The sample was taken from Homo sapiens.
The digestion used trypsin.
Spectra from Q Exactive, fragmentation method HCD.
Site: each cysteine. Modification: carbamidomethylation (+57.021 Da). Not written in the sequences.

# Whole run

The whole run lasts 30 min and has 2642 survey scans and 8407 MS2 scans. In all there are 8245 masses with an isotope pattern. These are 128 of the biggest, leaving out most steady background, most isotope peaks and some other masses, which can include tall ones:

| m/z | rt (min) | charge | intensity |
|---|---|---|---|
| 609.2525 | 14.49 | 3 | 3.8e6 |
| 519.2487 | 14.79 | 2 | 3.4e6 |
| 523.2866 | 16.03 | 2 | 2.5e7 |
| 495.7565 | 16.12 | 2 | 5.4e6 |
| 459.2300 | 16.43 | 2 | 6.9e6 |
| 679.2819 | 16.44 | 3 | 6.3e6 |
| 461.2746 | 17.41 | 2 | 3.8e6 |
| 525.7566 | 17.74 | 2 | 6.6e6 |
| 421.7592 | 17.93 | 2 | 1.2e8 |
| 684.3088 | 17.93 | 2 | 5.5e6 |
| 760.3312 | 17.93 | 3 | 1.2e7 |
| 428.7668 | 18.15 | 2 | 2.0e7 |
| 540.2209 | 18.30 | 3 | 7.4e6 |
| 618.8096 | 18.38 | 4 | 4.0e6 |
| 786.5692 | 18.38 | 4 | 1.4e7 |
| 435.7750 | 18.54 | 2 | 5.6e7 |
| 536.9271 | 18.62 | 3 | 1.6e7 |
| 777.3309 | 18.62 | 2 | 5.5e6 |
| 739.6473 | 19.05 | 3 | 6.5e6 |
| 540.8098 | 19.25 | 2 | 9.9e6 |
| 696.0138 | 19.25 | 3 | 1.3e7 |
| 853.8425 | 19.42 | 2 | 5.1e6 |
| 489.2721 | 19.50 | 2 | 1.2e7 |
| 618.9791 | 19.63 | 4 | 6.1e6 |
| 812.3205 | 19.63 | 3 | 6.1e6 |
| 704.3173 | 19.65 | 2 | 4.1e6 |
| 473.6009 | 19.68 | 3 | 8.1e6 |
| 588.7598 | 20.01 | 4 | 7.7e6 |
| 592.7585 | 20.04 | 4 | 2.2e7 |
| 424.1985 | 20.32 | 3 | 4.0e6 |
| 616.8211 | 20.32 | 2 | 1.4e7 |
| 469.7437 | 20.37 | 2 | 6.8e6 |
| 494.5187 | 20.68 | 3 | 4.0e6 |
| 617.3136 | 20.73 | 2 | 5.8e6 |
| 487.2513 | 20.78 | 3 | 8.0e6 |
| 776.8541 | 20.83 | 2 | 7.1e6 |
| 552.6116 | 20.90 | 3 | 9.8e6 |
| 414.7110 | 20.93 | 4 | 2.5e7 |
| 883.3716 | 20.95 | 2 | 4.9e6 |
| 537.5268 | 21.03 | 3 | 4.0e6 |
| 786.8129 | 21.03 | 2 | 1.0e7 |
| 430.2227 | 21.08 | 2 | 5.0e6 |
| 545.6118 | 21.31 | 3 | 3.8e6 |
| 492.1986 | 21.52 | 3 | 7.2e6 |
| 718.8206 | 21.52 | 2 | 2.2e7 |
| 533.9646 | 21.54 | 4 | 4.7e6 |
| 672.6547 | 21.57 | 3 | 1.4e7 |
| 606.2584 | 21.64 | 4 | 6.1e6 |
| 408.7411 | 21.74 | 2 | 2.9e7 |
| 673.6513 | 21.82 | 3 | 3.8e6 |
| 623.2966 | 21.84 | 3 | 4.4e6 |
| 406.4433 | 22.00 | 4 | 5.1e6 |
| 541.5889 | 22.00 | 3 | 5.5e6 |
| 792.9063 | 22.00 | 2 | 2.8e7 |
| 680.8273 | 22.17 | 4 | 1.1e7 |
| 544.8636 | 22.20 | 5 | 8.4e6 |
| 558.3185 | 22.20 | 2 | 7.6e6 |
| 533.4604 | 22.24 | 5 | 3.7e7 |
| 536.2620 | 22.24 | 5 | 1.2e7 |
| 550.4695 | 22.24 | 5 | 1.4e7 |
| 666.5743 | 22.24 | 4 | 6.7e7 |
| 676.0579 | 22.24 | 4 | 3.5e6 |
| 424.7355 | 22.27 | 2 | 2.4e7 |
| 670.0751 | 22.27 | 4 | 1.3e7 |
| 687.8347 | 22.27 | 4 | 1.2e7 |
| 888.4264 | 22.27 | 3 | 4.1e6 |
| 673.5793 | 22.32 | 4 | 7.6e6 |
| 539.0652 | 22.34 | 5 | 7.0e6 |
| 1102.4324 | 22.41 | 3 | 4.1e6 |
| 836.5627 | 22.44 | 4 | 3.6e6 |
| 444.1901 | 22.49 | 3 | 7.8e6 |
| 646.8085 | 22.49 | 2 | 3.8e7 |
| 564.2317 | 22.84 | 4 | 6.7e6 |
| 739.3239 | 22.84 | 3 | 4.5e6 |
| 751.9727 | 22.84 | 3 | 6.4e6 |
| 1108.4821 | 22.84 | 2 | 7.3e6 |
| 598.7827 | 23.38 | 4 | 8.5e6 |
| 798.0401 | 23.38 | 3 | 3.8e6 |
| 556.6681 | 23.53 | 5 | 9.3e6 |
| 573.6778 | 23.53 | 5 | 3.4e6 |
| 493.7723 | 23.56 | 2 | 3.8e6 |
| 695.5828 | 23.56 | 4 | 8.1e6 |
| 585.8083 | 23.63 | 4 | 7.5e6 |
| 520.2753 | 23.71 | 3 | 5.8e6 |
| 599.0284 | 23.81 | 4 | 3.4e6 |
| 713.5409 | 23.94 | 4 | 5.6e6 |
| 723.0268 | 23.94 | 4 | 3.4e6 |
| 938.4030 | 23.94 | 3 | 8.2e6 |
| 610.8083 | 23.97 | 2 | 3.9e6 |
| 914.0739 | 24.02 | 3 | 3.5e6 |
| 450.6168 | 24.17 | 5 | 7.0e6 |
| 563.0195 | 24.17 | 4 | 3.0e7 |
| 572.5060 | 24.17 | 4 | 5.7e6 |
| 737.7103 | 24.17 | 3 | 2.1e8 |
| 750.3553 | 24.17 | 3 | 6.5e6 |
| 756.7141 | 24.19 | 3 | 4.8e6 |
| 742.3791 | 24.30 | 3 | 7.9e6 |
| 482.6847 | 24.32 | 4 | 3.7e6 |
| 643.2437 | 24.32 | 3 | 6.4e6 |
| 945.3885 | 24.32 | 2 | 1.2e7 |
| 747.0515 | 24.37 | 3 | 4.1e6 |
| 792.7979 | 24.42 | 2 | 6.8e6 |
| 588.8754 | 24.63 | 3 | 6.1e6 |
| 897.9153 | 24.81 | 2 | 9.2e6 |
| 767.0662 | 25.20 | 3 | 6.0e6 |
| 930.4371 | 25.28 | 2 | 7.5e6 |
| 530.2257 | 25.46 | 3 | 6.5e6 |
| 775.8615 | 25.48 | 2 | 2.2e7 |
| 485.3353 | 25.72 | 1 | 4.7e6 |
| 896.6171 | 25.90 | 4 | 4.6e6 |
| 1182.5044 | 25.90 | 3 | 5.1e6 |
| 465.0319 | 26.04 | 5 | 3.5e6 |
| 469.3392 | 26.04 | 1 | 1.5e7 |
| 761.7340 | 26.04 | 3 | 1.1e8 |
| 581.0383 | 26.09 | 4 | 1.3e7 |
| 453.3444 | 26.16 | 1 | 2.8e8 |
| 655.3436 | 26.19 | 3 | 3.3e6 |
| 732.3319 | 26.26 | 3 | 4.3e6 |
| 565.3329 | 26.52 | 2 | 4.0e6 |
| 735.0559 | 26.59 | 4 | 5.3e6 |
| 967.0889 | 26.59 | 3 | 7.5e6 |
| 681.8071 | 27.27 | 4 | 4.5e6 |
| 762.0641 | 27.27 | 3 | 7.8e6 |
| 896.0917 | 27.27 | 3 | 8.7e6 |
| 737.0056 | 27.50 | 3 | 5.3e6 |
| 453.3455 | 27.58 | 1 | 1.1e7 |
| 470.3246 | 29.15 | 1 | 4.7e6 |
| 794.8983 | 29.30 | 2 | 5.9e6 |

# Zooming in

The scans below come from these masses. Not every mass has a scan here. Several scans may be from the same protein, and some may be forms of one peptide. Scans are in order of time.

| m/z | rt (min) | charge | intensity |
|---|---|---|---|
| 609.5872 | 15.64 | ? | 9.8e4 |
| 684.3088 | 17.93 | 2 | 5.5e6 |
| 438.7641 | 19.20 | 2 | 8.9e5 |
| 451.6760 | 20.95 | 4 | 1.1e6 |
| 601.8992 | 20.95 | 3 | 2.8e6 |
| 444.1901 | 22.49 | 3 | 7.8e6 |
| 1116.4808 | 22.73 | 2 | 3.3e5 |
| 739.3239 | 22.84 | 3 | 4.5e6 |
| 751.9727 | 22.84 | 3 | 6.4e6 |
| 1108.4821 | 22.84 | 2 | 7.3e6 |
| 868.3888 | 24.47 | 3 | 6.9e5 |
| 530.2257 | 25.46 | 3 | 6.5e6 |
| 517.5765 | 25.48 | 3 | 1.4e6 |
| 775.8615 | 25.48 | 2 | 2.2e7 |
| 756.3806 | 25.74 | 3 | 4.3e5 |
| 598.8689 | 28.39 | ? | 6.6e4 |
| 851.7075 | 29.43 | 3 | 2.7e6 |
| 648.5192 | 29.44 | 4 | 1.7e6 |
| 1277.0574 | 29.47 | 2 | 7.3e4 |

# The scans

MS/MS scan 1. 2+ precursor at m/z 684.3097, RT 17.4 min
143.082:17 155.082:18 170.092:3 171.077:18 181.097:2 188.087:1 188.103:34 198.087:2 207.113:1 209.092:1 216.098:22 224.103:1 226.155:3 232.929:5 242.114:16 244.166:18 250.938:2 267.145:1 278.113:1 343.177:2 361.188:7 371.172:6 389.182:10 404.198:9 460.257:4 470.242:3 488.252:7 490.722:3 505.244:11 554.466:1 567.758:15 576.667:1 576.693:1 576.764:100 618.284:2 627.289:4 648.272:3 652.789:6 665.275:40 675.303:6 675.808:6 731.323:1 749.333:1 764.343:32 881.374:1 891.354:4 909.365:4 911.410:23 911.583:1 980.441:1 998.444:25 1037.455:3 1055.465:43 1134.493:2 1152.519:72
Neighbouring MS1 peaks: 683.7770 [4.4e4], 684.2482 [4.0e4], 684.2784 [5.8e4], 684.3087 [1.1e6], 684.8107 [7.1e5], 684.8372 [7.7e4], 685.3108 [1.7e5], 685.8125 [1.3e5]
Peptide call: NTPGSFVCTCPK (prob. 0.99)
Interpreted peaks:
155.082,int. PG
188.103,a2
198.087,b2-H2O
216.098,b2
224.103,int. PGS-H2O
226.155,y2-H2O
242.114,int. PGS
244.166,y2
389.182,int. PGSF
404.198,y3
488.252,int. PGSFV
490.722,y8-H2O++
505.244,y4
567.758,y10-H2O++
576.764,y10++
618.284,y11-H2O++
627.289,y11++
665.275,y5
675.303,precursor-H2O++
675.808,precursor-H2O++ isotope
764.343,y6
911.410,y7
980.441,y8-H2O
998.444,y8
1037.455,y9-H2O
1055.465,y9
1152.519,y10

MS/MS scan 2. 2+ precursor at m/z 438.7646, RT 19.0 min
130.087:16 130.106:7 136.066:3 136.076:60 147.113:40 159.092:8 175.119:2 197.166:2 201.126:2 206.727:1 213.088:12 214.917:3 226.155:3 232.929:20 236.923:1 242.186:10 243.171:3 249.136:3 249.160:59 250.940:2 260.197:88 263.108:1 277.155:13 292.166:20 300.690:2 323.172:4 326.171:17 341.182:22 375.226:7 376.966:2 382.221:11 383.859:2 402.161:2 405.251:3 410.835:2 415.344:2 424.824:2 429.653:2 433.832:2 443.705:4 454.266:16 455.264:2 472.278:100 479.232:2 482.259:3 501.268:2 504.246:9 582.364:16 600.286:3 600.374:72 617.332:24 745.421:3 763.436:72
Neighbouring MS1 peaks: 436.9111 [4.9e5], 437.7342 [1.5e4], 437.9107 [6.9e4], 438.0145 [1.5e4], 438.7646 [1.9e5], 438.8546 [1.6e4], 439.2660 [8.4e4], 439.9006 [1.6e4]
Peptide call: IYKPDLK (prob. 0.99)
Interpreted peaks:
130.087,y1-NH3
136.076,imm. Y
147.113,y1
213.088,int. PD
226.155,int. KP
242.186,y2-H2O
243.171,y2-NH3
249.160,a2
260.197,y2
277.155,b2
292.166,int. YK
300.690,y5++
326.171,int. PDL
341.182,int. KPD
375.226,y3
382.221,y6++
405.251,b3
454.266,y4-H2O
472.278,y4
504.246,int. YKPD
582.364,y5-H2O
600.374,y5
617.332,b5
745.421,y6-H2O
763.436,y6

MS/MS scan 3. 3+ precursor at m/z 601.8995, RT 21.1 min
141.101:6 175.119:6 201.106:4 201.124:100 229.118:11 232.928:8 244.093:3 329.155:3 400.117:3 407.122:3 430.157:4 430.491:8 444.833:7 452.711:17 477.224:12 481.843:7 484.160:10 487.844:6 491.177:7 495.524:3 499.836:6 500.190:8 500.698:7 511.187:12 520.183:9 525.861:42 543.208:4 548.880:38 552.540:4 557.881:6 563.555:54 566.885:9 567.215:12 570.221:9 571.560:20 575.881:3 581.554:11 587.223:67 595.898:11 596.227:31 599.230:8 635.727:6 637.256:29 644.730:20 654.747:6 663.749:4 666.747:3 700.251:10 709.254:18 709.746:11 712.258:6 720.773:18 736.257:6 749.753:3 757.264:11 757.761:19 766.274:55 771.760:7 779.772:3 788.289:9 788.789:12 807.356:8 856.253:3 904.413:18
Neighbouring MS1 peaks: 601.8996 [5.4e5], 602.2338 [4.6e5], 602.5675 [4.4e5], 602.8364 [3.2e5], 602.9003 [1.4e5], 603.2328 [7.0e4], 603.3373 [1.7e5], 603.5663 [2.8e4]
Peptide call: DINECETPGICMNGR with a calcium ion in place of two protons (+37.947 Da) (unlocalised) (prob. 0.90)
Interpreted peaks:
175.119,y1
201.124,a2
229.118,b2
329.155,y3-NH3
452.711,y8++
477.224,y4
487.844,y12+++
525.861,y13+++
563.555,y14+++
595.898,precursor-H2O+++
596.227,precursor-NH3+++
637.256,y5
666.747,y11++
779.772,y13-NH3++
788.289,y13++
788.789,y13++ isotope
807.356,y7
904.413,y8

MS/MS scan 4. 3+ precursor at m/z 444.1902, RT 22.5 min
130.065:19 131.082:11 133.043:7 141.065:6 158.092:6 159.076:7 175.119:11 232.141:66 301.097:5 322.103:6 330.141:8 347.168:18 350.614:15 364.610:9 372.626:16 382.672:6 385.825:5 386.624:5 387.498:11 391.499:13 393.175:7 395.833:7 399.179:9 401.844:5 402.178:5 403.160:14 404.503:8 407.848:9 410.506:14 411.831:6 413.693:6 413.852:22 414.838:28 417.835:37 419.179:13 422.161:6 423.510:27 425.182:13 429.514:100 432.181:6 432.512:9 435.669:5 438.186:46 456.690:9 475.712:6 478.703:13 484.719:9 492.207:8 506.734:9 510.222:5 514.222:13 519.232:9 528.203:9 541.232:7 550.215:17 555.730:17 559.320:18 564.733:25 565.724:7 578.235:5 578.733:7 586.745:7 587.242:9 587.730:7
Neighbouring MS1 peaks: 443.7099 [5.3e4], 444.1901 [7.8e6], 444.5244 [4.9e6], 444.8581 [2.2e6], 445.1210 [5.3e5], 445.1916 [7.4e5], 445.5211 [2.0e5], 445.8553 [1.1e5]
Peptide call: not identified

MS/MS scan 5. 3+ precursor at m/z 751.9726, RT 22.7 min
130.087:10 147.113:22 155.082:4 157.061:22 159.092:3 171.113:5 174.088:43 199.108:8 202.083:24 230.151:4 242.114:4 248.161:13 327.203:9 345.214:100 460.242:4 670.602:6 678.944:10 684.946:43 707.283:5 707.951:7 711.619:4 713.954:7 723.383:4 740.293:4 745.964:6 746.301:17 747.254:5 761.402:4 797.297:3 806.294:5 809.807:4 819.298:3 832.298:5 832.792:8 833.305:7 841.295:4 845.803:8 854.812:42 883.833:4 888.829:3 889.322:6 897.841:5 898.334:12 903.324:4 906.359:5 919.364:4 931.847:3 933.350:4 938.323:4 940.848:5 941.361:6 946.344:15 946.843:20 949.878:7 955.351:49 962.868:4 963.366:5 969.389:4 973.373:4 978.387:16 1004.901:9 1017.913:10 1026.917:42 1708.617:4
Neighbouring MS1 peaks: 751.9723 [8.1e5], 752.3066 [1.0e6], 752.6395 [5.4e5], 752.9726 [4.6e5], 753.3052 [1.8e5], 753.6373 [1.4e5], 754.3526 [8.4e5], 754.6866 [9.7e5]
Peptide call: NSPGSFICECSSESTLDPTK, carrying a calcium ion in place of two protons (+37.947 Da) at an undetermined site (prob. 0.40)
Interpreted peaks:
130.087,y1-NH3
147.113,y1
155.082,int. PG
171.113,int. PT-CO
174.088,a2
199.108,int. PT
202.083,b2
230.151,y2-H2O
242.114,int. SPG
248.161,y2
327.203,y3-H2O
345.214,y3
460.242,y4
684.946,y18+++
713.954,y19+++
745.964,precursor-H2O+++
746.301,precursor-NH3+++
761.402,y7
897.841,y15-NH3++
906.359,y15++
941.361,y16-NH3++
949.878,y16++
969.389,y17-H2O++
978.387,y17++
1017.913,y18-H2O++
1026.917,y18++

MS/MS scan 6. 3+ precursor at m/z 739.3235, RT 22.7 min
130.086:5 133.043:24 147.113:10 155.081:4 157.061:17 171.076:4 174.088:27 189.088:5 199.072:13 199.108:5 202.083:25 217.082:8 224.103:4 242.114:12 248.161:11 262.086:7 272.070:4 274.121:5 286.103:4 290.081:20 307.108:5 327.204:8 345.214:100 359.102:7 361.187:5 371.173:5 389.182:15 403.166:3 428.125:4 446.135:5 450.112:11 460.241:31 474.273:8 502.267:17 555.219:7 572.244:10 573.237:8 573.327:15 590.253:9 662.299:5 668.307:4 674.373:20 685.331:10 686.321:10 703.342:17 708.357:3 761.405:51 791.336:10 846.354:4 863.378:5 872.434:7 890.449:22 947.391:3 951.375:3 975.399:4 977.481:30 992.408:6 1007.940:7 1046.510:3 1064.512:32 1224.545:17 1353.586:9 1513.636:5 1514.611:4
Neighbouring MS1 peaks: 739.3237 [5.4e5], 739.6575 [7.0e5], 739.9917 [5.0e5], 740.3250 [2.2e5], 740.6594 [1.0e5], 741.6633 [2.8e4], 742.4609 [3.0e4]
Peptide call: NSPGSFICECSSESTLDPTK (prob. 0.99)
Interpreted peaks:
130.086,y1-NH3
133.043,imm. C(cam)
147.113,y1
155.081,int. PG
171.076,int. ST-H2O
174.088,a2
189.088,int. ST
199.072,int. SE-H2O
199.108,int. PT
202.083,b2
217.082,int. SE
224.103,int. SPG-H2O
242.114,int. SPG
248.161,y2
262.086,int. CE-CO
272.070,int. CE-H2O
274.121,int. IC
290.081,int. CE
327.204,y3-H2O
345.214,y3
389.182,int. PGSF
403.166,int. ICE
450.112,int. CEC
460.241,y4
502.267,int. PGSFI
572.244,b6-H2O
573.237,b6-NH3
573.327,y5
590.253,b6
662.299,int. PGSFIC
674.373,y6
685.331,b7-H2O
686.321,b7-NH3
703.342,b7
761.405,y7
846.354,b8-NH3
863.378,b8
872.434,y8-H2O
890.449,y8
977.481,y9
992.408,b9
1007.940,y18++
1046.510,y10-H2O
1064.512,y10
1224.545,y11
1353.586,y12

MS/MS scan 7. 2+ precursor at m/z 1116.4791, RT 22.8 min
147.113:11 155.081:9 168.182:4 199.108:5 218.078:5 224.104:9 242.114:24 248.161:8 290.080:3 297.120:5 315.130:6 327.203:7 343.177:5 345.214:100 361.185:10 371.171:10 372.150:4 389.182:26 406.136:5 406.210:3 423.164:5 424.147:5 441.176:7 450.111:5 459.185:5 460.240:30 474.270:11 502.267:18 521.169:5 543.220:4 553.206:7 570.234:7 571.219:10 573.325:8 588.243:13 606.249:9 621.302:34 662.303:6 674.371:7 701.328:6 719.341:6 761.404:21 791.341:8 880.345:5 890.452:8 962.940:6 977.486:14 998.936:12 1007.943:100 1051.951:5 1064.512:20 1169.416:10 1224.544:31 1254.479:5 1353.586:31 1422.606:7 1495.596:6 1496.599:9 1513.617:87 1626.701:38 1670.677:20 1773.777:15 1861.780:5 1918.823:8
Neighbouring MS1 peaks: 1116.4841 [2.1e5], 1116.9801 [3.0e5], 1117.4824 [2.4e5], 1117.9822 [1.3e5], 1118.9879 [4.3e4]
Peptide call: unknown

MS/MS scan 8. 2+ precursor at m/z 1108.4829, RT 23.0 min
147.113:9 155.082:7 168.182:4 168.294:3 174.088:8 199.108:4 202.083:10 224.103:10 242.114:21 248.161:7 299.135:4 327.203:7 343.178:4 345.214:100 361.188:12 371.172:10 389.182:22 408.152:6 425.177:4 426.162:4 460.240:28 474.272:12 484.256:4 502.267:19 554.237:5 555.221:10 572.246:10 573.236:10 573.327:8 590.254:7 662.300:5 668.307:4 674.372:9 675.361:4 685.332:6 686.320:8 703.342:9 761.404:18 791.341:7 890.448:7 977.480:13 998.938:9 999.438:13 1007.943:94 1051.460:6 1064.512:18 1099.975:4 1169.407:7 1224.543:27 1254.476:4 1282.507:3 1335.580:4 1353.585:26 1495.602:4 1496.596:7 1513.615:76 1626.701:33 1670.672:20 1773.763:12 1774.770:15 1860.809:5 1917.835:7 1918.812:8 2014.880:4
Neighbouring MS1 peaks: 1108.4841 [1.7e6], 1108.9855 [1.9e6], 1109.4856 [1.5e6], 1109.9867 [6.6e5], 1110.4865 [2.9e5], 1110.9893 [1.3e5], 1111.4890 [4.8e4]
The same neutral mass as scan 6, in a different charge state and at about the same time. The peaks in common include scan 6's y6, y7, y8, y9, y10, y11, y12 and y18++.
Peptide call: NSPGSFICECSSESTLDPTK (prob. 0.99)
Interpreted peaks:
147.113,y1
155.082,int. PG
174.088,a2
199.108,int. PT
202.083,b2
224.103,int. SPG-H2O
242.114,int. SPG
248.161,y2
299.135,b3
327.203,y3-H2O
345.214,y3
389.182,int. PGSF
425.177,b5-H2O
426.162,b5-NH3
460.240,y4
502.267,int. PGSFI
572.246,b6-H2O
573.236,b6-NH3
573.327,y5
590.254,b6
662.300,int. PGSFIC
674.372,y6
685.332,b7-H2O
686.320,b7-NH3
703.342,b7
761.404,y7
890.448,y8
977.480,y9
998.938,y18-H2O++
999.438,y18-NH3++
1007.943,y18++
1051.460,y19++
1064.512,y10
1099.975,precursor-NH3++
1224.543,y11
1335.580,y12-H2O
1353.585,y12
1495.602,y13-H2O
1496.596,y13-NH3
1513.615,y13
1626.701,y14
1773.763,y15
1774.770,y15 isotope
1860.809,y16
1917.835,y17
2014.880,y18

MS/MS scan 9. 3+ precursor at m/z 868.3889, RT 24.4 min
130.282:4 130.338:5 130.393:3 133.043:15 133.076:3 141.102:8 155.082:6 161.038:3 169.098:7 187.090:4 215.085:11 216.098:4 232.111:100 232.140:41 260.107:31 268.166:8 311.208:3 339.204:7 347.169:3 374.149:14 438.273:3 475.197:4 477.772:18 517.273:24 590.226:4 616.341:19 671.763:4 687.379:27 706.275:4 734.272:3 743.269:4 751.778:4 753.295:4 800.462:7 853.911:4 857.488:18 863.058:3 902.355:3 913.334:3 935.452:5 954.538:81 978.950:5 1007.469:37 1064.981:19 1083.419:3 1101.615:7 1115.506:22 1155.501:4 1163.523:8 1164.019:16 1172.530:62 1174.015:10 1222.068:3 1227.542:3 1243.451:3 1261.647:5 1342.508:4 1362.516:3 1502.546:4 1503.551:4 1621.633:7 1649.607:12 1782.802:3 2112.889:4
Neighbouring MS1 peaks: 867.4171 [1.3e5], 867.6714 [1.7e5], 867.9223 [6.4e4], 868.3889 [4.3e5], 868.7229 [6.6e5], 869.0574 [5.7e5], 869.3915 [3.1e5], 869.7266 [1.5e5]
Peptide call: CVNTDGSYRCECFPGLAVGLDGR (prob. 0.99)
Interpreted peaks:
133.043,a1
155.082,int. PG
216.098,int. NT
232.111,a2
232.140,y2
260.107,b2
268.166,int. PGL
339.204,int. PGLA
347.169,y3
374.149,b3
438.273,int. PGLAV
475.197,b4
477.772,y10++
517.273,y5
590.226,b5
616.341,y6
671.763,b11++
687.379,y7
734.272,b7
743.269,b12-NH3++
751.778,b12++
800.462,y8
853.911,y15++
857.488,y9
902.355,b15++
935.452,y16++
954.538,y10
978.950,y17++
1007.469,y18++
1064.981,y19++
1101.615,y11
1115.506,y20++
1163.523,y21-H2O++
1164.019,y21-NH3++
1172.530,y21++
1222.068,y22++
1261.647,y12
1342.508,b11
1502.546,b12
1503.551,b12 isotope
1649.607,b13

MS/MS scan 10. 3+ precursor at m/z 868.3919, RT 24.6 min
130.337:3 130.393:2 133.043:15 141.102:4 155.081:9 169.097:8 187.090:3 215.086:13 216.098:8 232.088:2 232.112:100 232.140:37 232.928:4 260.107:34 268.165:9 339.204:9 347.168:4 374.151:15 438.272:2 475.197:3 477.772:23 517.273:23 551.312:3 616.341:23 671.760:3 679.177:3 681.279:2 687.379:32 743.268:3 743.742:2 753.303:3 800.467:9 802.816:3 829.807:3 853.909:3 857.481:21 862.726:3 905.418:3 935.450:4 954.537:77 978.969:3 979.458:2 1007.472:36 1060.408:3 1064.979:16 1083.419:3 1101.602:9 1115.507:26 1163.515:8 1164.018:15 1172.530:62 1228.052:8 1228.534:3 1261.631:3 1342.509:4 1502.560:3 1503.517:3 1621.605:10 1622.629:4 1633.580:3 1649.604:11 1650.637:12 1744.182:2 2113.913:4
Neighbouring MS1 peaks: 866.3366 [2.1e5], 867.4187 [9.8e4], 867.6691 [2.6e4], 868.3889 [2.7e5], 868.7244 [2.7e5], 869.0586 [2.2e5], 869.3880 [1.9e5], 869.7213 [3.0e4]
The same precursor as scan 9 and at about the same time. The peaks in common include that scan's y12, y15++, y16++, y17++, y18++, y19++, y20++ and y21++.
Peptide call: CVNTDGSYRCECFPGLAVGLDGR (prob. 0.99)
Interpreted peaks:
133.043,a1
155.081,int. PG
216.098,int. NT
232.112,a2
232.140,y2
260.107,b2
268.165,int. PGL
339.204,int. PGLA
347.168,y3
374.151,b3
438.272,int. PGLAV
475.197,b4
477.772,y10++
517.273,y5
551.312,y11++
616.341,y6
671.760,b11++
687.379,y7
743.268,b12-NH3++
800.467,y8
853.909,y15++
857.481,y9
862.726,precursor-NH3+++
935.450,y16++
954.537,y10
978.969,y17++
1007.472,y18++
1064.979,y19++
1101.602,y11
1115.507,y20++
1163.515,y21-H2O++
1164.018,y21-NH3++
1172.530,y21++
1261.631,y12
1342.509,b11
1502.560,b12
1649.604,b13

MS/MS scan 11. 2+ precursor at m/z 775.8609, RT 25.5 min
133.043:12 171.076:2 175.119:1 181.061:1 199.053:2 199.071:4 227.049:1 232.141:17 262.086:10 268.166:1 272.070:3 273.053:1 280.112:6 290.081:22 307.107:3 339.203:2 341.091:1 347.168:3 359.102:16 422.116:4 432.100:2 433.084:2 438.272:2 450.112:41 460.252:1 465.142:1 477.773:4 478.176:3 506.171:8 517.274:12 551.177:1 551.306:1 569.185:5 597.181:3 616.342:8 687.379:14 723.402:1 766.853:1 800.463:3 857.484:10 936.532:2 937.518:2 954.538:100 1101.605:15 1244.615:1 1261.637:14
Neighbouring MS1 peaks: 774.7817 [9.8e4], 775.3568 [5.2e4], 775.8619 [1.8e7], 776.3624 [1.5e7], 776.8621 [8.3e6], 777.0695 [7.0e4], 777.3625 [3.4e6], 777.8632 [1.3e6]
Against scan 9, the neutral mass is about 1052.44 Da lighter. Recurring here: that scan's y6, y7, y8, y9, y10, y10++, y11 and y12. Shifted by that mass: that scan's b12 to 450.112 (b3 here), b13 to 597.181 (b4 here).
Peptide call: CECFPGLAVGLDGR (prob. 0.99)
Interpreted peaks:
133.043,a1
175.119,y1
232.141,y2
262.086,a2
268.166,int. PGL
272.070,b2-H2O
290.081,b2
339.203,int. PGLA
347.168,y3
422.116,a3
432.100,b3-H2O
438.272,int. PGLAV
450.112,b3
460.252,y4
477.773,y10++
517.274,y5
551.306,y11++
569.185,a4
597.181,b4
616.342,y6
687.379,y7
766.853,precursor-H2O++
800.463,y8
857.484,y9
936.532,y10-H2O
937.518,y10-NH3
954.538,y10
1101.605,y11
1244.615,y12-NH3
1261.637,y12

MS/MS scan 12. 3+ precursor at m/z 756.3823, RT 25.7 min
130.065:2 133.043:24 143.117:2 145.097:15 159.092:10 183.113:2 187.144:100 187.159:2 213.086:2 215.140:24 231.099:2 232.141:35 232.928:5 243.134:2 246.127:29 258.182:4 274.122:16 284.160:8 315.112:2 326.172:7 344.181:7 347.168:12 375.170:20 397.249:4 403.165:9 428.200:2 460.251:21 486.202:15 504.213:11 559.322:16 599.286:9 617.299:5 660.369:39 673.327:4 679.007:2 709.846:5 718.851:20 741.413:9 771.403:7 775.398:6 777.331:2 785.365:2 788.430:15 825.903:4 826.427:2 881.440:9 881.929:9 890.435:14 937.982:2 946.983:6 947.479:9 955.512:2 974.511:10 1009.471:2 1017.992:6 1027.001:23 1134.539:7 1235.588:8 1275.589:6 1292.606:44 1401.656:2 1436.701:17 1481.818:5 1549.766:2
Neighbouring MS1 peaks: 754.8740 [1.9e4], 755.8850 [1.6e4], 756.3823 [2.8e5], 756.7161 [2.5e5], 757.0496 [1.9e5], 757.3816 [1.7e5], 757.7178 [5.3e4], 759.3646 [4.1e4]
Peptide call: unassigned

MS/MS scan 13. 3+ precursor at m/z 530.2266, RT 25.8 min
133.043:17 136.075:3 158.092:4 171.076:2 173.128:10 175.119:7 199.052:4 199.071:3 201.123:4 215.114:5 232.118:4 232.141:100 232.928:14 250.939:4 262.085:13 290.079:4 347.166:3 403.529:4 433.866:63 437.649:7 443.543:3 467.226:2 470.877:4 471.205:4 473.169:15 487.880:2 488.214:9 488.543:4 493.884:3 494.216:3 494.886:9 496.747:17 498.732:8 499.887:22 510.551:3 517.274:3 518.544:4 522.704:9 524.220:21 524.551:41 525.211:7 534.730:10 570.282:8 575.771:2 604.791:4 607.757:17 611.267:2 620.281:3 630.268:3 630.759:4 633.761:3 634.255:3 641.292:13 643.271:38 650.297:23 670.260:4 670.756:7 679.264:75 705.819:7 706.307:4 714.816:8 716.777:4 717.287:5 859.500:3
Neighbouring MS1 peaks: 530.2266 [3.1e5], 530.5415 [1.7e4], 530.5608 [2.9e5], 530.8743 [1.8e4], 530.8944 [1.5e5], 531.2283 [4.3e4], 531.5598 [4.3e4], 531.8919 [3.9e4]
Peptide call: none found

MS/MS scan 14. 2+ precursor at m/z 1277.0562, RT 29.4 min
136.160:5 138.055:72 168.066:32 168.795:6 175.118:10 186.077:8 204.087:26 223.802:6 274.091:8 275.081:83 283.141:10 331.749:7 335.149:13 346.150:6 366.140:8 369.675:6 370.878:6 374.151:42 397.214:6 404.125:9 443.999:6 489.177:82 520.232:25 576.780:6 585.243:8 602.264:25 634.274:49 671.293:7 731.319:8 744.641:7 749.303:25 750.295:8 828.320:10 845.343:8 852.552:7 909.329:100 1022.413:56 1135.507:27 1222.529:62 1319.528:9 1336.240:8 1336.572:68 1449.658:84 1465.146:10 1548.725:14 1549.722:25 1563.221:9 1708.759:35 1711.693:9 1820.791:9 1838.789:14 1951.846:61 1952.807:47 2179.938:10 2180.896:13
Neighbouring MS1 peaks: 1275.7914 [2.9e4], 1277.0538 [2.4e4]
Peptide call: NCVDINECVLNSLLCDNGQCR (prob. 0.99)
Interpreted peaks:
175.118,y1
275.081,b2
335.149,y2
346.150,a3
374.151,b3
404.125,int. NEC
489.177,b4
520.232,y4
602.264,b5
634.274,y5
749.303,y6
828.320,b7-NH3
845.343,b7
909.329,y7
1022.413,y8
1135.507,y9
1222.529,y10
1336.572,y11
1449.658,y12
1548.725,y13
1549.722,y13 isotope
1708.759,y14
1820.791,y15-NH3
1951.846,y16
2179.938,y18

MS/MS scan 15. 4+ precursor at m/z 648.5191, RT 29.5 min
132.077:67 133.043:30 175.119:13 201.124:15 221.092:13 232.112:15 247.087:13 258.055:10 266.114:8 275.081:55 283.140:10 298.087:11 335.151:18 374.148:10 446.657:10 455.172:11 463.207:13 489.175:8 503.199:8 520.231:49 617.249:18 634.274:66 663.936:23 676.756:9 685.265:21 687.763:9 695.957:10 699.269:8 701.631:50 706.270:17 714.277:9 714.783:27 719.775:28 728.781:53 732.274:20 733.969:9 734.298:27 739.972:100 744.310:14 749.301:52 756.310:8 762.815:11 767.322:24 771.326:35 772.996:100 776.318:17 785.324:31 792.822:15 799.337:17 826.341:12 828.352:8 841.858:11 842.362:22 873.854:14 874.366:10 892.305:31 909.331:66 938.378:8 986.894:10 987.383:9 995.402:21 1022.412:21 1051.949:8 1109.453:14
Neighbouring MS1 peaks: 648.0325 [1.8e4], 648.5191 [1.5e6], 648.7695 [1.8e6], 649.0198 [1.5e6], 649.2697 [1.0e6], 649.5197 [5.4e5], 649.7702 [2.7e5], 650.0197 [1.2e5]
Peptide call: none found

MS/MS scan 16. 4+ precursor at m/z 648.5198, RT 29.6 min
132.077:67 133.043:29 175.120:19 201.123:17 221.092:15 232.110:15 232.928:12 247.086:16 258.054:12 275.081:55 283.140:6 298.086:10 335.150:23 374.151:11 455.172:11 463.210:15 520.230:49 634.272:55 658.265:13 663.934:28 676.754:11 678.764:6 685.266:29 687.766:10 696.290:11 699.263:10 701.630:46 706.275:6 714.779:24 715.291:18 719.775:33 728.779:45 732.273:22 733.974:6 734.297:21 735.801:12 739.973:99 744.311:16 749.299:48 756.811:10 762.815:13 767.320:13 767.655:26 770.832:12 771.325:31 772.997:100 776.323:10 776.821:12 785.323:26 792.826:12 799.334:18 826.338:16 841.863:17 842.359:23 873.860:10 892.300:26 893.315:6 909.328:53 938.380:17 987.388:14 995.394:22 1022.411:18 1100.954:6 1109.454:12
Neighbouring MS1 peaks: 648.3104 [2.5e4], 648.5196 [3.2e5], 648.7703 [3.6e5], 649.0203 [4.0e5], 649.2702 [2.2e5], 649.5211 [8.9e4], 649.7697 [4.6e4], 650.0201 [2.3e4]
Peptide call: no reliable match

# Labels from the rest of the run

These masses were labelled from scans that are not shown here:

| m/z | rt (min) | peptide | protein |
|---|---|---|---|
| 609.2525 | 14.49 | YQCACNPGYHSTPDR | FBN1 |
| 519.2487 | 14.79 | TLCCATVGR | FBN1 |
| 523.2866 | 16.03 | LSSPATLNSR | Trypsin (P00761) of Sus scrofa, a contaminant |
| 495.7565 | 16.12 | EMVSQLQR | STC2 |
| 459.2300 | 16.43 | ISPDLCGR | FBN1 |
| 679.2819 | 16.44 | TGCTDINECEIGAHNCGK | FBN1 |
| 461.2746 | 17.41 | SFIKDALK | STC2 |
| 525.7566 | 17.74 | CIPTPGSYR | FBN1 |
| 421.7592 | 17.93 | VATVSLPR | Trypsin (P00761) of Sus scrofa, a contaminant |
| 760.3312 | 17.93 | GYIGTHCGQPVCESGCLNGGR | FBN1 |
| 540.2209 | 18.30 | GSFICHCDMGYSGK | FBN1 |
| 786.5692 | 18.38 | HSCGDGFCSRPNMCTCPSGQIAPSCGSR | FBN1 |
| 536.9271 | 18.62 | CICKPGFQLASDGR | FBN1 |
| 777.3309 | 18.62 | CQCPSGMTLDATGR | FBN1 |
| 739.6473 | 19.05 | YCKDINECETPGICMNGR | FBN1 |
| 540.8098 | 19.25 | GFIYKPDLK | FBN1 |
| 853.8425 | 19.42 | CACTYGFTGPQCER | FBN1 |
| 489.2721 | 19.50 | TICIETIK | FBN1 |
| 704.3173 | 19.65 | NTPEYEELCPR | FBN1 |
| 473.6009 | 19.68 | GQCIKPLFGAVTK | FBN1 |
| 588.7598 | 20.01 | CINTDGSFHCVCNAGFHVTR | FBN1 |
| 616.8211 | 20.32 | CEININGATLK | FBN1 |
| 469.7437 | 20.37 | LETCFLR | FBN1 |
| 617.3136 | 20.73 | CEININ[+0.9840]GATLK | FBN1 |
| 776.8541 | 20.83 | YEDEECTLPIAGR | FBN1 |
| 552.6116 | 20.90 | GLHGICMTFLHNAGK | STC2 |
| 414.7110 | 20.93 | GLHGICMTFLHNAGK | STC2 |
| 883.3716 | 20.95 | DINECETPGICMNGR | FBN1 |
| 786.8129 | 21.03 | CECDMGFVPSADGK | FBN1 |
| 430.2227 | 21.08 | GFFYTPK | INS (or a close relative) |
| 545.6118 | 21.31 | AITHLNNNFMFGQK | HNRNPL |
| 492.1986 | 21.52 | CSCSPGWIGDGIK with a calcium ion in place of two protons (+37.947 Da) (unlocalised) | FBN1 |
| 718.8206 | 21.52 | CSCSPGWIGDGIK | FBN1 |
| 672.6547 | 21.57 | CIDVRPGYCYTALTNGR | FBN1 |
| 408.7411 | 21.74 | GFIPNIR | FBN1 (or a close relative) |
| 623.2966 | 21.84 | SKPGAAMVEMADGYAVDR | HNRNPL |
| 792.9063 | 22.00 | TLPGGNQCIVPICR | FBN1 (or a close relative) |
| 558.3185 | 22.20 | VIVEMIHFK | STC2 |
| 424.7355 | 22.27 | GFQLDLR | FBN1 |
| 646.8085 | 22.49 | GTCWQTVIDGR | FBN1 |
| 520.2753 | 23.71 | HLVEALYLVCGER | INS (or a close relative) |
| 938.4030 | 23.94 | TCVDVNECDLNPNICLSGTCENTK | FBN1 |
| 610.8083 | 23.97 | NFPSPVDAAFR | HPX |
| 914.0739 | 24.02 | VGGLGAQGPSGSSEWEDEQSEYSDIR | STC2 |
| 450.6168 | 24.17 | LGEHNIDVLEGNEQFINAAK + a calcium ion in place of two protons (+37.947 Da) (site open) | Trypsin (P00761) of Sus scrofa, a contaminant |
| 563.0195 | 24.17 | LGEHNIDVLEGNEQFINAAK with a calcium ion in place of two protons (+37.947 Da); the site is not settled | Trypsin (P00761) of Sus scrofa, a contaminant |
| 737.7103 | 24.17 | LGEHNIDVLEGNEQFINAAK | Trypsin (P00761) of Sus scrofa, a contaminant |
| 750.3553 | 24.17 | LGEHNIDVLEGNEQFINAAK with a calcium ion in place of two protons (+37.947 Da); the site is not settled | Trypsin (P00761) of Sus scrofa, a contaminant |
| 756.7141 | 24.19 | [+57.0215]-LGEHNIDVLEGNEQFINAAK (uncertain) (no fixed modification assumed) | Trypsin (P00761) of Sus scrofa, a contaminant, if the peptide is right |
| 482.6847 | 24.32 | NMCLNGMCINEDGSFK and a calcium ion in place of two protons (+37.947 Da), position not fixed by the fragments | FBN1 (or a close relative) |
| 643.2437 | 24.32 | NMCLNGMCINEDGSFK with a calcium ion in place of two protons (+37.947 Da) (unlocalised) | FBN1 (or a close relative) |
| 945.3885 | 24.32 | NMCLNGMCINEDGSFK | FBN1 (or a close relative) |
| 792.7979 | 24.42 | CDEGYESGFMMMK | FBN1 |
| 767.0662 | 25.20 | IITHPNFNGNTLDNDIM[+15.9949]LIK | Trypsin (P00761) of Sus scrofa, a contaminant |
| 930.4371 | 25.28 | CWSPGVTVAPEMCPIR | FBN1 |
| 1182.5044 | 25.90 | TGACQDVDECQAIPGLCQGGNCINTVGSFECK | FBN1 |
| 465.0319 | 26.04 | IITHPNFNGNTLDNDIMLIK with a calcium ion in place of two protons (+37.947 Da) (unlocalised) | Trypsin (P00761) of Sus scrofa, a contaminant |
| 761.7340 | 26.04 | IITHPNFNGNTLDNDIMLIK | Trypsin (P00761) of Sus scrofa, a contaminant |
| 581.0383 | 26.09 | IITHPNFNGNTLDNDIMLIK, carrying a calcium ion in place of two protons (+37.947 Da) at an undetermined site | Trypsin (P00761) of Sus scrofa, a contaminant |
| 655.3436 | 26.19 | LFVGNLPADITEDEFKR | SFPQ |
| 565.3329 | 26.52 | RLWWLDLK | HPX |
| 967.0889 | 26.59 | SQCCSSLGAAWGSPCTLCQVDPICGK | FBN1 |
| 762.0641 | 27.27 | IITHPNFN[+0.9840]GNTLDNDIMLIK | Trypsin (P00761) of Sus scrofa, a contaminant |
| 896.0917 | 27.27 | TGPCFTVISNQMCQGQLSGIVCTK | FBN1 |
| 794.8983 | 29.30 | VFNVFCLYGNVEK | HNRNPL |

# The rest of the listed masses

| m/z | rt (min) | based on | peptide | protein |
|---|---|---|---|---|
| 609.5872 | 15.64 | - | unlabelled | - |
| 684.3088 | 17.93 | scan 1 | NTPGSFVCTCPK | FBN1 |
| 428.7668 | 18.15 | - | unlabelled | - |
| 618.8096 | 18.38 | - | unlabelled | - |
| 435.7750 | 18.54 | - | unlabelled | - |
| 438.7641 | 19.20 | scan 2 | IYKPDLK | FBN1 |
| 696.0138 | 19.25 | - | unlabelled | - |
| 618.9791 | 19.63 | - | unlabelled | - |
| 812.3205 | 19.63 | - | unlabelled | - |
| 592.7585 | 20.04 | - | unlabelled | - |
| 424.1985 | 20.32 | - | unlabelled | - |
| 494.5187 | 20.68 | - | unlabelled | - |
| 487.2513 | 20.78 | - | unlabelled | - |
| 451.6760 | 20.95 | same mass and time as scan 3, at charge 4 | DINECETPGICMNGR with a calcium ion in place of two protons (+37.947 Da); the site is not settled | FBN1 |
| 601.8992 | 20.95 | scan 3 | DINECETPGICMNGR with a calcium ion in place of two protons (+37.947 Da); the site is not settled | FBN1 |
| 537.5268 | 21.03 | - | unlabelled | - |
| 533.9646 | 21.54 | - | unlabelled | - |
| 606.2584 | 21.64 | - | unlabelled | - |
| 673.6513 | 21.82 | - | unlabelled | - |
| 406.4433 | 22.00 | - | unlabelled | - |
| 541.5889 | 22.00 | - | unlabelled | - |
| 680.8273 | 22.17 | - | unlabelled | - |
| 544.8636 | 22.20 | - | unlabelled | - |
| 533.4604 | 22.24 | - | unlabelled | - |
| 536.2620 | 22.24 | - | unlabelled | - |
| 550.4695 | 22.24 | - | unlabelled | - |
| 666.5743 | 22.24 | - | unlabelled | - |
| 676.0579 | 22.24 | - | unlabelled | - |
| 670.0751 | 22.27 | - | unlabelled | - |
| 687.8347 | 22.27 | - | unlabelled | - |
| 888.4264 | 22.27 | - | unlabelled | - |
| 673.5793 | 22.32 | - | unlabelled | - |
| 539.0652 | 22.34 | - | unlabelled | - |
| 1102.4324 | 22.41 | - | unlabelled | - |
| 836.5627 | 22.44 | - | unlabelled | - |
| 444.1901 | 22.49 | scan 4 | unlabelled | - |
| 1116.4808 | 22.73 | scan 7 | unlabelled | - |
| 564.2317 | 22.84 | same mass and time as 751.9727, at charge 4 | NSPGSFICECSSESTLDPTK + a calcium ion in place of two protons (+37.947 Da) (site open) (only a guess) | FBN1, if the peptide is right |
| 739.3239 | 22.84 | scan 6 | NSPGSFICECSSESTLDPTK | FBN1 |
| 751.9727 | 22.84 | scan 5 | NSPGSFICECSSESTLDPTK with a calcium ion in place of two protons (+37.947 Da); the site is not settled (only a guess) | FBN1, if the peptide is right |
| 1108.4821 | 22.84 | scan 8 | NSPGSFICECSSESTLDPTK | FBN1 |
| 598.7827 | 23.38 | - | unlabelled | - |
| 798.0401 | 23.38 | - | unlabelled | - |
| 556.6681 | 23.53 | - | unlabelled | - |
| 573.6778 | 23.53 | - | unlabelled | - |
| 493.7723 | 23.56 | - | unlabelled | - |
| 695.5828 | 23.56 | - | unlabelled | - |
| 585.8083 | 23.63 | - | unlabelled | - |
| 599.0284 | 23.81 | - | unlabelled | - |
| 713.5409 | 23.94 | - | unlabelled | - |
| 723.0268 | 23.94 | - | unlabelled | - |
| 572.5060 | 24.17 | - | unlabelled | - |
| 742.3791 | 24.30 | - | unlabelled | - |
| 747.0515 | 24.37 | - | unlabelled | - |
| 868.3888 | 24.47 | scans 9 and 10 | CVNTDGSYRCECFPGLAVGLDGR | FBN1 |
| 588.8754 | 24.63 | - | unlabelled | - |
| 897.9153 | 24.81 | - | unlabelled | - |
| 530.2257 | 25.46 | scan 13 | unlabelled | - |
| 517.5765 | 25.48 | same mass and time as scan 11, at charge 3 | CECFPGLAVGLDGR | FBN1 |
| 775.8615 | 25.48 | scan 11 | CECFPGLAVGLDGR | FBN1 |
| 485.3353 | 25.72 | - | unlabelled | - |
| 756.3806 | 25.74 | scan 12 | unlabelled | - |
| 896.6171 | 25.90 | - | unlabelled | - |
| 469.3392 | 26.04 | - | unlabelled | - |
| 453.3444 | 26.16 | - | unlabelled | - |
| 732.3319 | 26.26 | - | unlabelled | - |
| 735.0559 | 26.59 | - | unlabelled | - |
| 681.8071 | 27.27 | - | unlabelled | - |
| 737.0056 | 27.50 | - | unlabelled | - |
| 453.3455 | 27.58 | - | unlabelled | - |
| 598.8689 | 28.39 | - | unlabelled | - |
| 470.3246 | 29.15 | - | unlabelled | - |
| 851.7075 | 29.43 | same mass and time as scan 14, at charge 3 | NCVDINECVLNSLLCDNGQCR | FBN1 |
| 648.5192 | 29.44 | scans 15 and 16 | unlabelled | - |
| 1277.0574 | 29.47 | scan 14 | NCVDINECVLNSLLCDNGQCR | FBN1 |

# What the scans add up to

- Scans 1, 2, 3, 6, 8, 9, 10, 11 and 14: 7 peptides of Fibrillin-1 (FBN1, P35555). These scans cover residues 613-650, 762-794, 797-803 and 823-842 of its 2871 residues. Scan 5 may belong here too.